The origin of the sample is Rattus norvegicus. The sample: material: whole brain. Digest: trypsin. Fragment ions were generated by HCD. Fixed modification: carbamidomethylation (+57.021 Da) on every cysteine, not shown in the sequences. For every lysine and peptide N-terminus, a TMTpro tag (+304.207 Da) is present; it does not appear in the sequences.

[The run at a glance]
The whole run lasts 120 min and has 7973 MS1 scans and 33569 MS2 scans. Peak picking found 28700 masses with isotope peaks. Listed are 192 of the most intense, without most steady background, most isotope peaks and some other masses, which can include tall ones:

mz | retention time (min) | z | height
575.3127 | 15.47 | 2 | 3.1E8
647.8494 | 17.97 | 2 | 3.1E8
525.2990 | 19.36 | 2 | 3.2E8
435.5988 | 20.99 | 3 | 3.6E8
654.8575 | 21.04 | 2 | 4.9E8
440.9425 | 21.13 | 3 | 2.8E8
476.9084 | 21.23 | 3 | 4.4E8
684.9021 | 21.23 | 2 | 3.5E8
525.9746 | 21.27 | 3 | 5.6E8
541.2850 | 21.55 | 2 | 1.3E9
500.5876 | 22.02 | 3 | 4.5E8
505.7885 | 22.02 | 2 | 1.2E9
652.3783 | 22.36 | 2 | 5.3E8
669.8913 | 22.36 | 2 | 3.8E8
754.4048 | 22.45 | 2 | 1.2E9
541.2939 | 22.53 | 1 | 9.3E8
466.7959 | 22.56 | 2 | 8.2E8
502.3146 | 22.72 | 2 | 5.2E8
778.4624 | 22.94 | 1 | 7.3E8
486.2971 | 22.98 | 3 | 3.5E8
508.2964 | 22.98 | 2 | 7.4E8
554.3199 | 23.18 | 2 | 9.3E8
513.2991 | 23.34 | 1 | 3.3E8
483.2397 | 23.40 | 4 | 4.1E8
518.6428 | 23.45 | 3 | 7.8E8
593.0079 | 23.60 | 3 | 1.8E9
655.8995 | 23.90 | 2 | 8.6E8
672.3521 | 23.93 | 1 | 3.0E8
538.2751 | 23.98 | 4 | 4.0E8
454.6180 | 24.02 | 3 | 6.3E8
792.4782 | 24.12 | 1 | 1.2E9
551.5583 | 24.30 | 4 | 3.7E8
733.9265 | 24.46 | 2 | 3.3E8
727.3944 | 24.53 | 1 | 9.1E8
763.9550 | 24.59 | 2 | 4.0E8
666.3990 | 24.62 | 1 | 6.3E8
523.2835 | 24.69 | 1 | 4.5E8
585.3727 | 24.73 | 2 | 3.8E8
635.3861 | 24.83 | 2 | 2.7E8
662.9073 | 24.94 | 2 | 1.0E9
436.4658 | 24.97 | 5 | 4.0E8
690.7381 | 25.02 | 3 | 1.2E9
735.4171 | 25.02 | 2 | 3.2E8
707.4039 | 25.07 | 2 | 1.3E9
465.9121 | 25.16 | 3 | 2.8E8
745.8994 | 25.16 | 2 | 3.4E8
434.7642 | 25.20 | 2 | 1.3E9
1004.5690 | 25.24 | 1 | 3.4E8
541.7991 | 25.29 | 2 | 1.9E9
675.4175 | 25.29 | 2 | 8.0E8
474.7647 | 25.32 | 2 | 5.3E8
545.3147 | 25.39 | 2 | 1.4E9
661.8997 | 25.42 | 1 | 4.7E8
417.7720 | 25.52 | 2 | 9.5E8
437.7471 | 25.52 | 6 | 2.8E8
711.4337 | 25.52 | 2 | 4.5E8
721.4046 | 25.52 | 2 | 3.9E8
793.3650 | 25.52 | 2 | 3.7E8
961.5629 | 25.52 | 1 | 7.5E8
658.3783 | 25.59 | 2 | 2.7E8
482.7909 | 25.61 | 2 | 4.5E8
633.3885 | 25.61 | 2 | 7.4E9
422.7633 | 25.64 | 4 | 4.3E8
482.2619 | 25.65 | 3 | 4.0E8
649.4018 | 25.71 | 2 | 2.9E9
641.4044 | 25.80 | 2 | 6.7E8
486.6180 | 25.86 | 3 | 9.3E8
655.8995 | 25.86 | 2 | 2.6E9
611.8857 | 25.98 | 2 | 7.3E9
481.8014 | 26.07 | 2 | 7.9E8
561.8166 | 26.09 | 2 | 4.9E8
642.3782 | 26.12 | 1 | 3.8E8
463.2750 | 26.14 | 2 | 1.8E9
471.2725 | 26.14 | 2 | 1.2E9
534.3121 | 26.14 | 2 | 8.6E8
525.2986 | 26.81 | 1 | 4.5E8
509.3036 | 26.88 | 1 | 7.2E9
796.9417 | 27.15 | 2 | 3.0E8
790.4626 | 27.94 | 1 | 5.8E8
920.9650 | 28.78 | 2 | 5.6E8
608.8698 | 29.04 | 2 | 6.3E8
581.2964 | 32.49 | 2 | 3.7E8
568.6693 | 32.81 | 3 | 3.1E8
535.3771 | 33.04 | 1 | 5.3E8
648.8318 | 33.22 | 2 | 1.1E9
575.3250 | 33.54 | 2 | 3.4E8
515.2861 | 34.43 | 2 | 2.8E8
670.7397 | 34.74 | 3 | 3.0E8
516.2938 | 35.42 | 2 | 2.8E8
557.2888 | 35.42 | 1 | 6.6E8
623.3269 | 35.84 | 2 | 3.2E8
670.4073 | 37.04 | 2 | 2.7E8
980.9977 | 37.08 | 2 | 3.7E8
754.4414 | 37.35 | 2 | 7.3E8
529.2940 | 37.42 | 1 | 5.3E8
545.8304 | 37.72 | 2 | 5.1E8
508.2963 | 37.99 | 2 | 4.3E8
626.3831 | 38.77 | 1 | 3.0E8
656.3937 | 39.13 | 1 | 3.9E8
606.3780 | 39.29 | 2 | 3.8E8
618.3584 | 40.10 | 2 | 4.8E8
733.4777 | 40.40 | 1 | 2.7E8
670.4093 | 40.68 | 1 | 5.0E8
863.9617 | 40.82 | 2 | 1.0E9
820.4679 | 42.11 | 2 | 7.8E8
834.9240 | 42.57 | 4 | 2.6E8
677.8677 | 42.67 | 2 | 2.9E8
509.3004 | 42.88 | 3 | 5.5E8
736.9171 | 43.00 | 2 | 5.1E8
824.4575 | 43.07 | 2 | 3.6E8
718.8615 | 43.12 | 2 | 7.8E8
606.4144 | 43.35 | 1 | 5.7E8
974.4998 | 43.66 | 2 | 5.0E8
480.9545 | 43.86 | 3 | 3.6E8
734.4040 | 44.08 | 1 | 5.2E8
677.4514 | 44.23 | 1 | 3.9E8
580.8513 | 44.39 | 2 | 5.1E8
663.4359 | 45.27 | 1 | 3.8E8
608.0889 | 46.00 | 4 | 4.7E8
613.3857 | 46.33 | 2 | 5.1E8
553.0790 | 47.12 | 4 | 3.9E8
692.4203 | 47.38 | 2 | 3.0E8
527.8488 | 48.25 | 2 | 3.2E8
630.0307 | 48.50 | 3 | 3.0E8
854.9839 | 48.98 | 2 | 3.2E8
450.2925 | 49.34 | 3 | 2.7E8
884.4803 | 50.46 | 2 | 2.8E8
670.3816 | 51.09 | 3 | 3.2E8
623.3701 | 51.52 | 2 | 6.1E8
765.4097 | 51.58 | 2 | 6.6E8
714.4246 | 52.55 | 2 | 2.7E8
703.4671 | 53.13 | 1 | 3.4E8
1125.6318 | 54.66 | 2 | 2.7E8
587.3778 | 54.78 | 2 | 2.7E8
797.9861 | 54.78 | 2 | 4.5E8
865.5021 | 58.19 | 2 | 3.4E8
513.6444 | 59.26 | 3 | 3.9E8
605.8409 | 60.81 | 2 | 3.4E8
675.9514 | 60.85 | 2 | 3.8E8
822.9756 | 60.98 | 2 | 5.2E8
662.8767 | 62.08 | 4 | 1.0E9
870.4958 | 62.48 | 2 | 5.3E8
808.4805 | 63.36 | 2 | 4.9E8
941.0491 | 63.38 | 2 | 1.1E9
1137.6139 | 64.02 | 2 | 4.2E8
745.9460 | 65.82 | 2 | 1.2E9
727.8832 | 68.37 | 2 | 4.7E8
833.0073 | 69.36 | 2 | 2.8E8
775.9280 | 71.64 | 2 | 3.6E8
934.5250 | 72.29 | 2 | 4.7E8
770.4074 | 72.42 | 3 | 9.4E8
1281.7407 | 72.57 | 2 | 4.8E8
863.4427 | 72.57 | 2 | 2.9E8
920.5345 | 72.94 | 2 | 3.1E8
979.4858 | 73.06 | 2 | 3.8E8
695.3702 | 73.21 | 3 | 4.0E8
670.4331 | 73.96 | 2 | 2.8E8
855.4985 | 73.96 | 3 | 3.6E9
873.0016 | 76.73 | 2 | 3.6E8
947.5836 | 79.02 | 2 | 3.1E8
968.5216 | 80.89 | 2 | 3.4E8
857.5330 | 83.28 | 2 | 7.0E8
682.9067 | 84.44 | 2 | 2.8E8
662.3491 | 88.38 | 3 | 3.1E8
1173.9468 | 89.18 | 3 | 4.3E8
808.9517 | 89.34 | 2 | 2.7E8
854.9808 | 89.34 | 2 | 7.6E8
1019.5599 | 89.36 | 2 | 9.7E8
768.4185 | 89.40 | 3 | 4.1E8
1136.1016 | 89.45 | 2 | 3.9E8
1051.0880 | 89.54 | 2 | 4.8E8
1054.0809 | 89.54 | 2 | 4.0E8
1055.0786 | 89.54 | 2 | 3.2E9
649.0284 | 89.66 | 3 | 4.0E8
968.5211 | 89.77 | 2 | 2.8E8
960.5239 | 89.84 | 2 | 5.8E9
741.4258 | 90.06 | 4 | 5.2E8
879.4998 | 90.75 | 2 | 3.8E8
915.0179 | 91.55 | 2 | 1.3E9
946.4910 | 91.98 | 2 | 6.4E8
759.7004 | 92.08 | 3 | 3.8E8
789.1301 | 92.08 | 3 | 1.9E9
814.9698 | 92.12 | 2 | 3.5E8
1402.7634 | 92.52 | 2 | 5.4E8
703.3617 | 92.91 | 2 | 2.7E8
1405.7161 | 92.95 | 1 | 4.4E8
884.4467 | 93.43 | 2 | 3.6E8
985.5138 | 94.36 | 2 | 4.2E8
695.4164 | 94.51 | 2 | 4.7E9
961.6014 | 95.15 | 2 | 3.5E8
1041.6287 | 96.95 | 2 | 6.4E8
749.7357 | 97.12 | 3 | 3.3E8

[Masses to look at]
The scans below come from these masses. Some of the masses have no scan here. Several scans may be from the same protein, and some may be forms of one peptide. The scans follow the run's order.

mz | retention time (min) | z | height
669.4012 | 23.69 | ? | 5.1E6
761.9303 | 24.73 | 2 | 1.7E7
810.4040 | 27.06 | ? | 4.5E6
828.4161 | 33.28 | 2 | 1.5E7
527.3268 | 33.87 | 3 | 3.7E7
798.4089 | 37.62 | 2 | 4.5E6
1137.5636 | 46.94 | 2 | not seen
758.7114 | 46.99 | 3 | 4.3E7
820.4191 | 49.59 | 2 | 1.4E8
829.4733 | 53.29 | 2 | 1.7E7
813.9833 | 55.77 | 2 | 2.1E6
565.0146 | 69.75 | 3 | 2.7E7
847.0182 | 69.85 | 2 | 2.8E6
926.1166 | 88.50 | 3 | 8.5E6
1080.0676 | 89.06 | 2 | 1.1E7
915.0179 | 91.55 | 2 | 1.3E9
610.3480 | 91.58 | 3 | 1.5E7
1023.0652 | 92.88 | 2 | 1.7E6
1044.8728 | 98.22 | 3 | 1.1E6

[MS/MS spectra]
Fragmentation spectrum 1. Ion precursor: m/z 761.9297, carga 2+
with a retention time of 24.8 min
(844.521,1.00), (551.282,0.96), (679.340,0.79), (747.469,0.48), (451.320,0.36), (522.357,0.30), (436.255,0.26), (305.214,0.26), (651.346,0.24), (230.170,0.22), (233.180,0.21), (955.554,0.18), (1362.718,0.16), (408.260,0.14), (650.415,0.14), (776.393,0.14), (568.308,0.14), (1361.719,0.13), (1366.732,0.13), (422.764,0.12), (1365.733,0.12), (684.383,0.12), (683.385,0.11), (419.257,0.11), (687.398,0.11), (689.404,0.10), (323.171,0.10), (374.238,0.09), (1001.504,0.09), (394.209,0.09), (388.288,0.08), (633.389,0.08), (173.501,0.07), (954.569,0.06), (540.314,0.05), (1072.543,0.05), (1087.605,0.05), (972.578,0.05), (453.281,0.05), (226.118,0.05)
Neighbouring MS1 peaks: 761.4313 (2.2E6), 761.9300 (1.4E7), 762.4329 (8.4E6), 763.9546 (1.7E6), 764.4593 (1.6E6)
Peptide matches:
1. MDQPPQAK (confidence 99%)
Explained peaks: internal QP = 226.12, tag ion = 305.21, internal QPP = 323.17, y4++ = 374.24, internal PPQA = 394.21, a1 = 408.26, y5++ = 422.76, b1 = 436.26, y1 = 451.32, y2 = 522.36, b2 = 551.28, y3-NH3 = 633.39, y3 = 650.42, a3 = 651.35, b3 = 679.34, y4 = 747.47, b4 = 776.39, y5 = 844.52, y6-NH3 = 955.55, y6 = 972.58, b6 = 1001.50, b7 = 1072.54, y7 = 1087.61

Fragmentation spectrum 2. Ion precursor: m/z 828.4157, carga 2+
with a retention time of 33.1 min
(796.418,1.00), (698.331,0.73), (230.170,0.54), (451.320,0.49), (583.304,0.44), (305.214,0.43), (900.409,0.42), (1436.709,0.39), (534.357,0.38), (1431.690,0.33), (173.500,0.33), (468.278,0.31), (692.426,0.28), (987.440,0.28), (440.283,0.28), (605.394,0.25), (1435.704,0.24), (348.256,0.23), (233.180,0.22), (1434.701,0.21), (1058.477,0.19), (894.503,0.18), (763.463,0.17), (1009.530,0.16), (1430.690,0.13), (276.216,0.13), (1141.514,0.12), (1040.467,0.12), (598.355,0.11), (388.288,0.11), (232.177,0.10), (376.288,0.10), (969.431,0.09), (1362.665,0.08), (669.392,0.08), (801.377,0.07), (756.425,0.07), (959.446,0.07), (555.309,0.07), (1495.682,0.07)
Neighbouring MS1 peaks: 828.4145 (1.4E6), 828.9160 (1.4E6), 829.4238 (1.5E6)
Peptide matches:
1. YDDMASAM(ox)K (confidence 99%)
Explained peaks: tag ion = 305.21, a1 = 440.28, y1 = 451.32, b1 = 468.28, y2-CH4SO = 534.36, a2 = 555.31, b2 = 583.30, y2 = 598.36, y3-CH4SO = 605.39, y3 = 669.39, y4-CH4SO = 692.43, b3 = 698.33, y4 = 756.43, y5-CH4SO = 763.46, p-CH4SO++ = 796.42, y6-CH4SO = 894.50, b5 = 900.41, a6 = 959.45, b6-H2O = 969.43, b6 = 987.44, y7-CH4SO = 1009.53, b7-H2O = 1040.47, b7 = 1058.48, b8-CH4SO = 1141.51

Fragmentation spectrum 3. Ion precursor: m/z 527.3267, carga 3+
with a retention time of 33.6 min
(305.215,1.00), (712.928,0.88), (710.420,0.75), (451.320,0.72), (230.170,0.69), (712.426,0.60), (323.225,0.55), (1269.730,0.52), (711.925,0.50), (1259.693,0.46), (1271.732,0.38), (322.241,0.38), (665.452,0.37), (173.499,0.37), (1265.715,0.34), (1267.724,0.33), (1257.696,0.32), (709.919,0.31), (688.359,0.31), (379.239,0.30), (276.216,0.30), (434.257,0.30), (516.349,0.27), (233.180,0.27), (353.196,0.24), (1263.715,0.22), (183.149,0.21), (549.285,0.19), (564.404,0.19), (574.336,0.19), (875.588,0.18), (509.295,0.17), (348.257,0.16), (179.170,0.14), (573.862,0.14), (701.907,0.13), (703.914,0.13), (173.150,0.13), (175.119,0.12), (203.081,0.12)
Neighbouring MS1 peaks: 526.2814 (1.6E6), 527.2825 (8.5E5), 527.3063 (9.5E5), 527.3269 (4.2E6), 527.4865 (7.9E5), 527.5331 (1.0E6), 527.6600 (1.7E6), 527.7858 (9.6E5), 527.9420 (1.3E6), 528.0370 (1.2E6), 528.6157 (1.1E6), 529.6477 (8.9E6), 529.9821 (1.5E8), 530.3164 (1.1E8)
Peptide matches:
1. EDRPITIK (confidence 99%)
Explained peaks: tag ion = 305.22, b3++ = 353.20, b1 = 434.26, y1 = 451.32, y6++ = 516.35, b2 = 549.29, y2 = 564.40, y7++ = 573.86, y3 = 665.45, b3-NH3 = 688.36, y5 = 875.59

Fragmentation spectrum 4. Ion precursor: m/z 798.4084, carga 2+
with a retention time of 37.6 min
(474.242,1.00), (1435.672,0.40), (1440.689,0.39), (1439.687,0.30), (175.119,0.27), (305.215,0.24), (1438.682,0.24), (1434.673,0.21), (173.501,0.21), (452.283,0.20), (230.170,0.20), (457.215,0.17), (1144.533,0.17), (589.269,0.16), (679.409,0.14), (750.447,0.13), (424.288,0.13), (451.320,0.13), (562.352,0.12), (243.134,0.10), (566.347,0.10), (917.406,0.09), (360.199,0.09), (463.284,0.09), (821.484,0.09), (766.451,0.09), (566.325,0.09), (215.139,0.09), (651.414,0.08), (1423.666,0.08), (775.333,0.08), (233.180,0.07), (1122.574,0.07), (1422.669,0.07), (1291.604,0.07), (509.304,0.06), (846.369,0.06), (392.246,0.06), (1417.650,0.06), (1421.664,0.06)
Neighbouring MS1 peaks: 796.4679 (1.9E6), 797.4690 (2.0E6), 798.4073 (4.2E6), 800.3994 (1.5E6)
Peptide matches:
1. FGGLAAGEDNGQR (confidence 99%)
Explained peaks: y1 = 175.12, tag ion = 305.22, y3 = 360.20, a1 = 424.29, b1 = 452.28, y4-NH3 = 457.22, y4 = 474.24, b2 = 509.30, b3 = 566.33, y5 = 589.27, a4 = 651.41, b4 = 679.41, b5 = 750.45, y7 = 775.33, b6 = 821.48, y8 = 846.37, y9 = 917.41, b9 = 1122.57, y12 = 1144.53

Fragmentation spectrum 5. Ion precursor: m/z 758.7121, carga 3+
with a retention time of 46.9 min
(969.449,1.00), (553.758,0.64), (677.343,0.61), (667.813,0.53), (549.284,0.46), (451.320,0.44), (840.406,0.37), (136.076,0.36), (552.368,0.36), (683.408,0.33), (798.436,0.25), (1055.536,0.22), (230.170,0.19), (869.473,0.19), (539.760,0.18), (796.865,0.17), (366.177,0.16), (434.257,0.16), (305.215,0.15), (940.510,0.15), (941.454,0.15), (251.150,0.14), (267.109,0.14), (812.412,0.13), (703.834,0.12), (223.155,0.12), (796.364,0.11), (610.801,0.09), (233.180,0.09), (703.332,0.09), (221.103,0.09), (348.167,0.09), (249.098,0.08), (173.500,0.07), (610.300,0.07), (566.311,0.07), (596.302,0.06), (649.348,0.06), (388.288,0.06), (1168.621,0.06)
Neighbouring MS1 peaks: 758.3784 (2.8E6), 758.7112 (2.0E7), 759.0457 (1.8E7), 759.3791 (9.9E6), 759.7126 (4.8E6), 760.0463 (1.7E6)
Peptide matches:
1. EDQYEHLDAADMTK (confidence 99%)
Explained peaks: imm. Y = 136.08, internal HL-CO = 223.16, internal EH-H2O = 249.10, internal HL = 251.15, internal EH = 267.11, tag ion = 305.22, internal HLD = 366.18, b1 = 434.26, y1 = 451.32, b2 = 549.28, y2 = 552.37, b6++ = 553.76, b7++ = 610.30, b7++ M+1 = 610.80, a3 = 649.35, b8++ = 667.81, b3 = 677.34, y3 = 683.41, b9++ = 703.33, b9++ M+1 = 703.83, b11++ = 796.36, b11++ M+1 = 796.87, y4 = 798.44, a4 = 812.41, b4 = 840.41, y5 = 869.47, y6 = 940.51, a5 = 941.45, b5 = 969.45, y7 = 1055.54, y8 = 1168.62

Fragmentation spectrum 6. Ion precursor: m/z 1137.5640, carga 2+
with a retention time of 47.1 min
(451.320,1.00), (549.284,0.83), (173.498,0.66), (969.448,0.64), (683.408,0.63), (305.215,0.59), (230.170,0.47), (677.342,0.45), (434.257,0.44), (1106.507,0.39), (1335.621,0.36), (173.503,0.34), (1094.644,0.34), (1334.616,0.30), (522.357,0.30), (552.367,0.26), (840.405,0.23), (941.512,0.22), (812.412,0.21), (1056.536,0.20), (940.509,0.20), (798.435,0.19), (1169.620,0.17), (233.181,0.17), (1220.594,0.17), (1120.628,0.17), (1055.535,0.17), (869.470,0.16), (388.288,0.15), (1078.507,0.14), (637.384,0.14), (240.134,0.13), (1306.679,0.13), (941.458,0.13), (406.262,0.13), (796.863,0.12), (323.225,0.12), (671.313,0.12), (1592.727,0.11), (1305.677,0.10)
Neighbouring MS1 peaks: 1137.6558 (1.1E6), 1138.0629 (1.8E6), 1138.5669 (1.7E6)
The same neutral mass as scan 5, in a different charge state and at about the same time. The peaks in common include that scan's b5, y1, y2, y3, y4, y5, y6 and y7.
Peptide matches:
1. EDQYEHLDAADMTK (confidence 99%)
Explained peaks: tag ion = 305.22, a1 = 406.26, b1 = 434.26, y1 = 451.32, b2 = 549.28, y2 = 552.37, b3 = 677.34, y3 = 683.41, y4 = 798.44, a4 = 812.41, b4 = 840.41, y5 = 869.47, y6 = 940.51, a5 = 941.46, y6 M+1 = 941.51, b5 = 969.45, y7 = 1055.54, y7 M+1 = 1056.54, a6 = 1078.51, b6 = 1106.51, y9 = 1305.68, y9 M+1 = 1306.68, b8 = 1334.62, b8 M+1 = 1335.62

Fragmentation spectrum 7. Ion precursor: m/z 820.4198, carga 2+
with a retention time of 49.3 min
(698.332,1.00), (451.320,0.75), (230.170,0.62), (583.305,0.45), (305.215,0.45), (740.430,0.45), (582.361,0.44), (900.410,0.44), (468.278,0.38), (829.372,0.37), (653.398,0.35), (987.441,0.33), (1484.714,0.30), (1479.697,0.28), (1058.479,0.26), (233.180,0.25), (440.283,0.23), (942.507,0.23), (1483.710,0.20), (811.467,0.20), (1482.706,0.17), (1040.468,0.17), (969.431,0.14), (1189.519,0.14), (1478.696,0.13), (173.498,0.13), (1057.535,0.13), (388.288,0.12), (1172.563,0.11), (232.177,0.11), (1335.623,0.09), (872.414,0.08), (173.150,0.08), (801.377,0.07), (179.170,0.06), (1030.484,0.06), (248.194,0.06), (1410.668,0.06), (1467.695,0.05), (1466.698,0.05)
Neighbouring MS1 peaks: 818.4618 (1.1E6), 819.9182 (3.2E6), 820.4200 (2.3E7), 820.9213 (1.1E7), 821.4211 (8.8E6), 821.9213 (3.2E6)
Compared with scan 2, this peptide measures about 15.99 Da lighter. The peaks in common include scan 2's b1, b2, b3, b5, b6, b7 and y1. Shifted by that mass: that scan's y2 to 582.36, y3 to 653.40, y4 to 740.43.
Peptide matches:
1. YDDMASAMK (confidence 99%)
Explained peaks: tag ion = 305.22, a1 = 440.28, y1 = 451.32, b1 = 468.28, y2 = 582.36, b2 = 583.31, y3 = 653.40, b3 = 698.33, y4 = 740.43, a4 = 801.38, y5 = 811.47, b4 = 829.37, a5 = 872.41, b5 = 900.41, y6 = 942.51, b6-H2O = 969.43, b6 = 987.44, a7 = 1030.48, b7-H2O = 1040.47, y7 = 1057.54, b7 = 1058.48, y8 = 1172.56, b8 = 1189.52

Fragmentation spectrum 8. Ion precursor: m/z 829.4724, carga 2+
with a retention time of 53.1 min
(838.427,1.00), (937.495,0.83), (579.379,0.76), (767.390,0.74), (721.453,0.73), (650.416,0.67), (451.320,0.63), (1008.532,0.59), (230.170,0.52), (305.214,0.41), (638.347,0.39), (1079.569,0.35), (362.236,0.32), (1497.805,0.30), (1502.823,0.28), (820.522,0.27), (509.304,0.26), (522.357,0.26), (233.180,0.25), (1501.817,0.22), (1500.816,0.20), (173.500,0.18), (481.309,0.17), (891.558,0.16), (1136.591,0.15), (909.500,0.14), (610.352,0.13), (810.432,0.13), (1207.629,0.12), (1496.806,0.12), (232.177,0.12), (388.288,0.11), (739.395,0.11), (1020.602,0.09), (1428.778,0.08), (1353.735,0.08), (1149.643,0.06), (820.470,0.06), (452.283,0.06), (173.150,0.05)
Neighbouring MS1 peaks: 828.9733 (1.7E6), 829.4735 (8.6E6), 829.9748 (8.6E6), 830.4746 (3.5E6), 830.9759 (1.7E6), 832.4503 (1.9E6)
Peptide matches:
1. GFEEAVAAGAK (confidence 99%)
Explained peaks: tag ion = 305.21, b1 = 362.24, y1 = 451.32, a2 = 481.31, b2 = 509.30, y2 = 522.36, y3 = 579.38, a3 = 610.35, b3 = 638.35, y4 = 650.42, y5 = 721.45, a4 = 739.40, b4 = 767.39, a5 = 810.43, p-H2O++ = 820.47, y6 = 820.52, b5 = 838.43, y7 = 891.56, a6 = 909.50, b6 = 937.50, b7 = 1008.53, y8 = 1020.60, b8 = 1079.57, b9 = 1136.59, y9 = 1149.64, b10 = 1207.63

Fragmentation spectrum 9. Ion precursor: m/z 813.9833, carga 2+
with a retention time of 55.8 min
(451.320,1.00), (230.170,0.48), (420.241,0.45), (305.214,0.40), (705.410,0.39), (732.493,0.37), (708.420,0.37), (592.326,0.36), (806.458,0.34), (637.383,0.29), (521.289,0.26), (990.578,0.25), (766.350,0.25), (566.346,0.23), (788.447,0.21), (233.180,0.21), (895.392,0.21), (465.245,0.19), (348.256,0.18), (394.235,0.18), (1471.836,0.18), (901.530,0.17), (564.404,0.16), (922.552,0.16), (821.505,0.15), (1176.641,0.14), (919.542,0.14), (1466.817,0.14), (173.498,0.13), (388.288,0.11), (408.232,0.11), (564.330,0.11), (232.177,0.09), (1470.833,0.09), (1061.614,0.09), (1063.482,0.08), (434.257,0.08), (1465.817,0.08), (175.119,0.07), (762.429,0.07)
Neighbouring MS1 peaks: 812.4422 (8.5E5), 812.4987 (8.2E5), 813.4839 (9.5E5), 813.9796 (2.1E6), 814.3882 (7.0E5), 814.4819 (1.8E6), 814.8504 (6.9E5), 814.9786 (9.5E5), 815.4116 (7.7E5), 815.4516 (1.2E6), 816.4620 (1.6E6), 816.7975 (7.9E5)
Peptide matches:
1. DTALTIAADK (confidence 99%)
Explained peaks: tag ion = 305.21, b1 = 420.24, y1 = 451.32, b2 = 521.29, a3 = 564.33, y2 = 566.35, b3 = 592.33, y3 = 637.38, b4 = 705.41, y4 = 708.42, b5-H2O = 788.45, b5 = 806.46, y5 = 821.51, b6-H2O = 901.53, b6 = 919.54, y6 = 922.55, b7 = 990.58, b8 = 1061.61, b9 = 1176.64

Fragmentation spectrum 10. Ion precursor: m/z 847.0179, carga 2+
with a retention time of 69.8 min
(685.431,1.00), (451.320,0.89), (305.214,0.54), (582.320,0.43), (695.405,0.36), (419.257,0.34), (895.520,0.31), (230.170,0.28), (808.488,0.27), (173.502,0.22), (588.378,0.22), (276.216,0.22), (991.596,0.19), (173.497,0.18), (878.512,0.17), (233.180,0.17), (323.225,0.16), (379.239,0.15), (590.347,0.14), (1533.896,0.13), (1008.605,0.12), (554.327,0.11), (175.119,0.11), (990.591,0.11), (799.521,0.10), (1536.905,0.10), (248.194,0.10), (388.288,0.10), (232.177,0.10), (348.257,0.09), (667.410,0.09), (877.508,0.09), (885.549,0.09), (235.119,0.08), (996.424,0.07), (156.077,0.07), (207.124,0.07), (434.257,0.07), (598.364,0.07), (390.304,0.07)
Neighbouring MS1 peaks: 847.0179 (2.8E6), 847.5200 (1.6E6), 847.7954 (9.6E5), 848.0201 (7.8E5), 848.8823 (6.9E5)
Peptide matches:
1. NYLLSLPHK (confidence 99%)
Explained peaks: internal PH-CO = 207.12, internal PH = 235.12, tag ion = 305.21, b1 = 419.26, y1 = 451.32, a2 = 554.33, b2 = 582.32, y2 = 588.38, a3 = 667.41, y3 = 685.43, b3 = 695.41, b4 = 808.49, b5-H2O = 877.51, y5 = 885.55, b5 = 895.52, b6-H2O = 990.59, b6 = 1008.61

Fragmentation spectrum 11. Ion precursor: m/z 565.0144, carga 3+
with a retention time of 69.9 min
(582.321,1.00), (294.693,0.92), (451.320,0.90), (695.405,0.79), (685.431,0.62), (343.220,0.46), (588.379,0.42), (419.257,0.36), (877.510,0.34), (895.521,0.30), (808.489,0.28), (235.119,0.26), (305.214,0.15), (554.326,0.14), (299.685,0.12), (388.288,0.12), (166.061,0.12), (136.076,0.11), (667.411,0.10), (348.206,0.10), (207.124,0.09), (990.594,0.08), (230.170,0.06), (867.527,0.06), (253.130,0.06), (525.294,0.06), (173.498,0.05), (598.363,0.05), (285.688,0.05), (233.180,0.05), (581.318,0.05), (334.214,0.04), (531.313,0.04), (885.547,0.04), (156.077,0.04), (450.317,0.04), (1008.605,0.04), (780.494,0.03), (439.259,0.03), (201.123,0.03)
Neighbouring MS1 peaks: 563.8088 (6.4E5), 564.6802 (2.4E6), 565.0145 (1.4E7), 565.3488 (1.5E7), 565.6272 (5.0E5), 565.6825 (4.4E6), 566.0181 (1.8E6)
Same neutral mass as scan 10, in a different charge state and at about the same time. Recurring here: scan 10's b3, b4, b5, b6, y1, y2, y3 and y5.
Peptide matches:
1. NYLLSLPHK (confidence 99%)
Explained peaks: imm. Y = 136.08, internal LS = 201.12, internal PH-CO = 207.12, internal PH = 235.12, y2++ = 294.69, tag ion = 305.21, y3++ = 343.22, internal LPH = 348.21, b1 = 419.26, y1 = 451.32, a2 = 554.33, b2 = 582.32, y2 = 588.38, a3 = 667.41, y3 = 685.43, b3 = 695.41, a4 = 780.49, b4 = 808.49, a5 = 867.53, b5-H2O = 877.51, y5 = 885.55, b5 = 895.52, b6-H2O = 990.59, b6 = 1008.61

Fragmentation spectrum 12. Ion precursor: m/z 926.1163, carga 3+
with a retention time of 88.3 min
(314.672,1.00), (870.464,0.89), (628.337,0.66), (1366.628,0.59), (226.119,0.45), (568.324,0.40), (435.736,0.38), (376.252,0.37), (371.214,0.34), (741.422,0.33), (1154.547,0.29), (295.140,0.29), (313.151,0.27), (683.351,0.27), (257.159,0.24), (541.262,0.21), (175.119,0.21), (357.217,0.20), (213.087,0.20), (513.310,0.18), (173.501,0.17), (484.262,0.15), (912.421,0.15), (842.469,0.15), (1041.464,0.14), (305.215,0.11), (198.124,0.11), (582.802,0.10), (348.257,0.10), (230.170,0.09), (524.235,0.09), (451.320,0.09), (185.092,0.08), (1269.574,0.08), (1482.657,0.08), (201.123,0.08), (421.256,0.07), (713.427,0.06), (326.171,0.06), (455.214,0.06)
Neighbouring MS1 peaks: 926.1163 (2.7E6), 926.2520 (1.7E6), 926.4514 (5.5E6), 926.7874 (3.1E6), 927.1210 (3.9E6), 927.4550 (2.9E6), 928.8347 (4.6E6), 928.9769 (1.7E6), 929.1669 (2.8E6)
Peptide matches:
1. AHDLEPQSLDPDLENDDFFVR (confidence 99%)
Explained peaks: y1 = 175.12, internal DP-CO = 185.09, internal PQ-CO = 198.12, internal SL = 201.12, internal DP = 213.09, internal PQ = 226.12, b2++ = 257.16, internal PQS-H2O = 295.14, tag ion = 305.22, internal PQS = 313.15, b3++ = 314.67, internal LDP = 326.17, a1 = 348.26, b4++ = 371.21, b1 = 376.25, y3 = 421.26, b5++ = 435.74, internal DLEP = 455.21, b6++ = 484.26, b2 = 513.31, internal PQSLD = 541.26, y4 = 568.32, b8-H2O++ = 582.80, b3 = 628.34, y5 = 683.35, a4 = 713.43, b4 = 741.42, a5 = 842.47, b5 = 870.46, y7 = 912.42, y8 = 1041.46, y9 = 1154.55, y10 = 1269.57, y11 = 1366.63

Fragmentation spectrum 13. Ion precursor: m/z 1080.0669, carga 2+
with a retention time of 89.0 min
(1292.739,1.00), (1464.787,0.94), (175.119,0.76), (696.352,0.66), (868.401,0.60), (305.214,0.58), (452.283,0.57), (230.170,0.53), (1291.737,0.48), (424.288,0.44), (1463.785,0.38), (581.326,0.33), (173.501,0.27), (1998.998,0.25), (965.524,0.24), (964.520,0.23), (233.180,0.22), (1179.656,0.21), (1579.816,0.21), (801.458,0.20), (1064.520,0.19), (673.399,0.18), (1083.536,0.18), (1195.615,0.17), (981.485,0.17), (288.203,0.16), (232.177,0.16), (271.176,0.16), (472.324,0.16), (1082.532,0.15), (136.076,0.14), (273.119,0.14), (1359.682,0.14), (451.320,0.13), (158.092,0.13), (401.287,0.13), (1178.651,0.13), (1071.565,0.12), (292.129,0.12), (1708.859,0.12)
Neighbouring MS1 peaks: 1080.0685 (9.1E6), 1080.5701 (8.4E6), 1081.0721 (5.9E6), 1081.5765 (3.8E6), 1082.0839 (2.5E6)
Peptide matches:
1. FEDGDLTLYQSNAILR (confidence 99%)
Explained peaks: imm. Y = 136.08, y1-NH3 = 158.09, y1 = 175.12, y2-NH3 = 271.18, internal SNA = 273.12, y2 = 288.20, internal YQ = 292.13, tag ion = 305.21, y3 = 401.29, a1 = 424.29, b1 = 452.28, y4 = 472.32, b2 = 581.33, y6 = 673.40, b3 = 696.35, y7 = 801.46, b5 = 868.40, y8 = 964.52, y8 M+1 = 965.52, b6 = 981.49, b7-H2O = 1064.52, p-NH3++ = 1071.57, b7 = 1082.53, b7 M+1 = 1083.54, y10 = 1178.65, b8 = 1195.62, y11 = 1291.74, y13 = 1463.79

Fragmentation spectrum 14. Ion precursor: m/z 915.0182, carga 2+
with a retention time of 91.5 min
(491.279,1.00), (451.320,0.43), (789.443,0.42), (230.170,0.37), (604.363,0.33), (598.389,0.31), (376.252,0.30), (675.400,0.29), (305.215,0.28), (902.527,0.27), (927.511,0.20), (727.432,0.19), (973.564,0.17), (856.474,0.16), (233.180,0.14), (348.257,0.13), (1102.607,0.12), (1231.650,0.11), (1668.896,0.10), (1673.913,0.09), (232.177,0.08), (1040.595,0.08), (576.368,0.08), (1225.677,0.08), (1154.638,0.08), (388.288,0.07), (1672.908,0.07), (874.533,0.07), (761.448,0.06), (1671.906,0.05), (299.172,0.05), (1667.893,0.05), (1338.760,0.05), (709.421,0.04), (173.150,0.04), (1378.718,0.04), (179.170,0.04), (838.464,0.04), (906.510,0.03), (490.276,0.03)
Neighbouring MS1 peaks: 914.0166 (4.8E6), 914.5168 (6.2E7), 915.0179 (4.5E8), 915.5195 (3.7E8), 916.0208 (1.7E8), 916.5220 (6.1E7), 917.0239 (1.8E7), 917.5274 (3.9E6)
Peptide matches:
1. ADIANLAEEFK (confidence 99%)
Explained peaks: internal IAN = 299.17, tag ion = 305.22, a1 = 348.26, b1 = 376.25, y1 = 451.32, b2 = 491.28, a3 = 576.37, y2 = 598.39, b3 = 604.36, b4 = 675.40, y3-H2O = 709.42, y3 = 727.43, a5 = 761.45, b5 = 789.44, y4-H2O = 838.46, y4 = 856.47, a6 = 874.53, b6 = 902.53, p-NH3++ = 906.51, y5 = 927.51, b7 = 973.56, y6 = 1040.60, b8 = 1102.61, y7 = 1154.64, y8 = 1225.68, b9 = 1231.65, y9 = 1338.76, b10 = 1378.72

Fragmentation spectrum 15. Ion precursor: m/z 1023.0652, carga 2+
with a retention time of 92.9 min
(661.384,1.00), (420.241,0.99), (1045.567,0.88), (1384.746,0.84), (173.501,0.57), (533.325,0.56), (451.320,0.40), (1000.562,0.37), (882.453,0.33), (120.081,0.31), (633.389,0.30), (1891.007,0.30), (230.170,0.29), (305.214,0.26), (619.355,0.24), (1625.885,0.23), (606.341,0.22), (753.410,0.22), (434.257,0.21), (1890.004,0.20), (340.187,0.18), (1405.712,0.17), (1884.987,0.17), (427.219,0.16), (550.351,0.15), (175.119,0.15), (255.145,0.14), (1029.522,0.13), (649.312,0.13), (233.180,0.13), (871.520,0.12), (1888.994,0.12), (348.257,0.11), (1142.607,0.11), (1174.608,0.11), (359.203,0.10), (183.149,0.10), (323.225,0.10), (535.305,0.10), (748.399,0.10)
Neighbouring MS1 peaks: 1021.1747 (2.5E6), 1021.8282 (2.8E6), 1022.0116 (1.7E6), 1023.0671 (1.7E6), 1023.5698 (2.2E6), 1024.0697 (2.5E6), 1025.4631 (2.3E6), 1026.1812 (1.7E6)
Peptide matches:
1. DLQPLEPTVELFSPR (confidence 99%)
Explained peaks: imm. F = 120.08, y1 = 175.12, y2-NH3 = 255.15, tag ion = 305.21, internal PLE = 340.19, y3 = 359.20, b1 = 420.24, internal EPTV = 427.22, b2 = 533.33, y5 = 619.36, a3 = 633.39, b3 = 661.38, y6 = 748.40, b5 = 871.52, b6 = 1000.56, y9 = 1045.57, y10 = 1174.61, y12 = 1384.75, y14 = 1625.89

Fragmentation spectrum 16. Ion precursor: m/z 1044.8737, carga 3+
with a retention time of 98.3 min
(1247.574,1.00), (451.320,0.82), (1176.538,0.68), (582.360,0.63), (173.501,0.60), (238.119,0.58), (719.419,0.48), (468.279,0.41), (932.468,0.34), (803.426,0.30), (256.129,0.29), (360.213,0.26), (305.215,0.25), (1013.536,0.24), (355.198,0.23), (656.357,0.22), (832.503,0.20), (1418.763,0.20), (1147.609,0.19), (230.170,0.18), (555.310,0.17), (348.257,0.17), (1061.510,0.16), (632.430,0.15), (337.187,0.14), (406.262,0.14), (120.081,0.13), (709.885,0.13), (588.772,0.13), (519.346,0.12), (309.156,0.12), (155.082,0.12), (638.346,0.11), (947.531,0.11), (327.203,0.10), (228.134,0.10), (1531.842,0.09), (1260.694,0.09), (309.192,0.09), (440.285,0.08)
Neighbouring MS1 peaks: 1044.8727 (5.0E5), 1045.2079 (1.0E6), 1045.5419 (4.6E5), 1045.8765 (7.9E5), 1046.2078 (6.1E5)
Peptide matches:
1. YSTFEEDAPGTVIGTLAEDLHMK (confidence 99%)
Explained peaks: imm. F = 120.08, internal PG = 155.08, internal PGT-H2O = 238.12, internal PGT = 256.13, tag ion = 305.22, internal PGTV = 355.20, y3++ = 360.21, a1 = 440.29, y1 = 451.32, b1 = 468.28, b2 = 555.31, y2 = 582.36, b3-H2O = 638.35, b3 = 656.36, y10++ = 709.89, y3 = 719.42, b4 = 803.43, y4 = 832.50, b5 = 932.47, y5 = 947.53, b6 = 1061.51, y7 = 1147.61, b7 = 1176.54, b8 = 1247.57, y8 = 1260.69, y10 = 1418.76, y11 = 1531.84

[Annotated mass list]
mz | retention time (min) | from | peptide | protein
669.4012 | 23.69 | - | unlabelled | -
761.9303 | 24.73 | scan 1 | MDQPPQAK | Hspa4
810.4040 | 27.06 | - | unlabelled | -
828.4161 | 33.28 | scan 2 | YDDMASAM(ox)K | Ywhah
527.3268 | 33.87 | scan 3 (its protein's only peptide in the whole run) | EDRPITIK | Vps28 (rests on one peptide)
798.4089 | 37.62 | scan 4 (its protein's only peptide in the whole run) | FGGLAAGEDNGQR | Agps (rests on one peptide)
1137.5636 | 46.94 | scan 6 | EDQYEHLDAADMTK | Hspa4
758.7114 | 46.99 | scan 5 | EDQYEHLDAADMTK | Hspa4
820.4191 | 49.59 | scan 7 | YDDMASAMK | Ywhah
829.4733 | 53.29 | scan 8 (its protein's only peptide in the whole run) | GFEEAVAAGAK | Hmgcl (rests on one peptide)
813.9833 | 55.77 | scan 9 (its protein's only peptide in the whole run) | DTALTIAADK | Ankrd17 (rests on one peptide)
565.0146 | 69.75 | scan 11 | NYLLSLPHK | Mapk1
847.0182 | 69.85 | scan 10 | NYLLSLPHK | Mapk1
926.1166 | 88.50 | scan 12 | AHDLEPQSLDPDLENDDFFVR | Lmo7
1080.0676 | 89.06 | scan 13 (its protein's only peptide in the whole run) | FEDGDLTLYQSNAILR | Gstp1 (rests on one peptide)
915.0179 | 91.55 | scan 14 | ADIANLAEEFK | Aco2
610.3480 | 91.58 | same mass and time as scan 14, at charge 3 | ADIANLAEEFK | Aco2
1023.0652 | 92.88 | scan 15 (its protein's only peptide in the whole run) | DLQPLEPTVELFSPR | Ttbk2 (rests on one peptide)
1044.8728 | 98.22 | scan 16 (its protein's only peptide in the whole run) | YSTFEEDAPGTVIGTLAEDLHMK | Pcdh8 (rests on one peptide)

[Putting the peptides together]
- Scans 1, 5 and 6: 2 peptides of Heat shock 70 kDa protein 4 (Hspa4, O88600). These scans cover residues 561-568 and 720-733 of its 840 residues.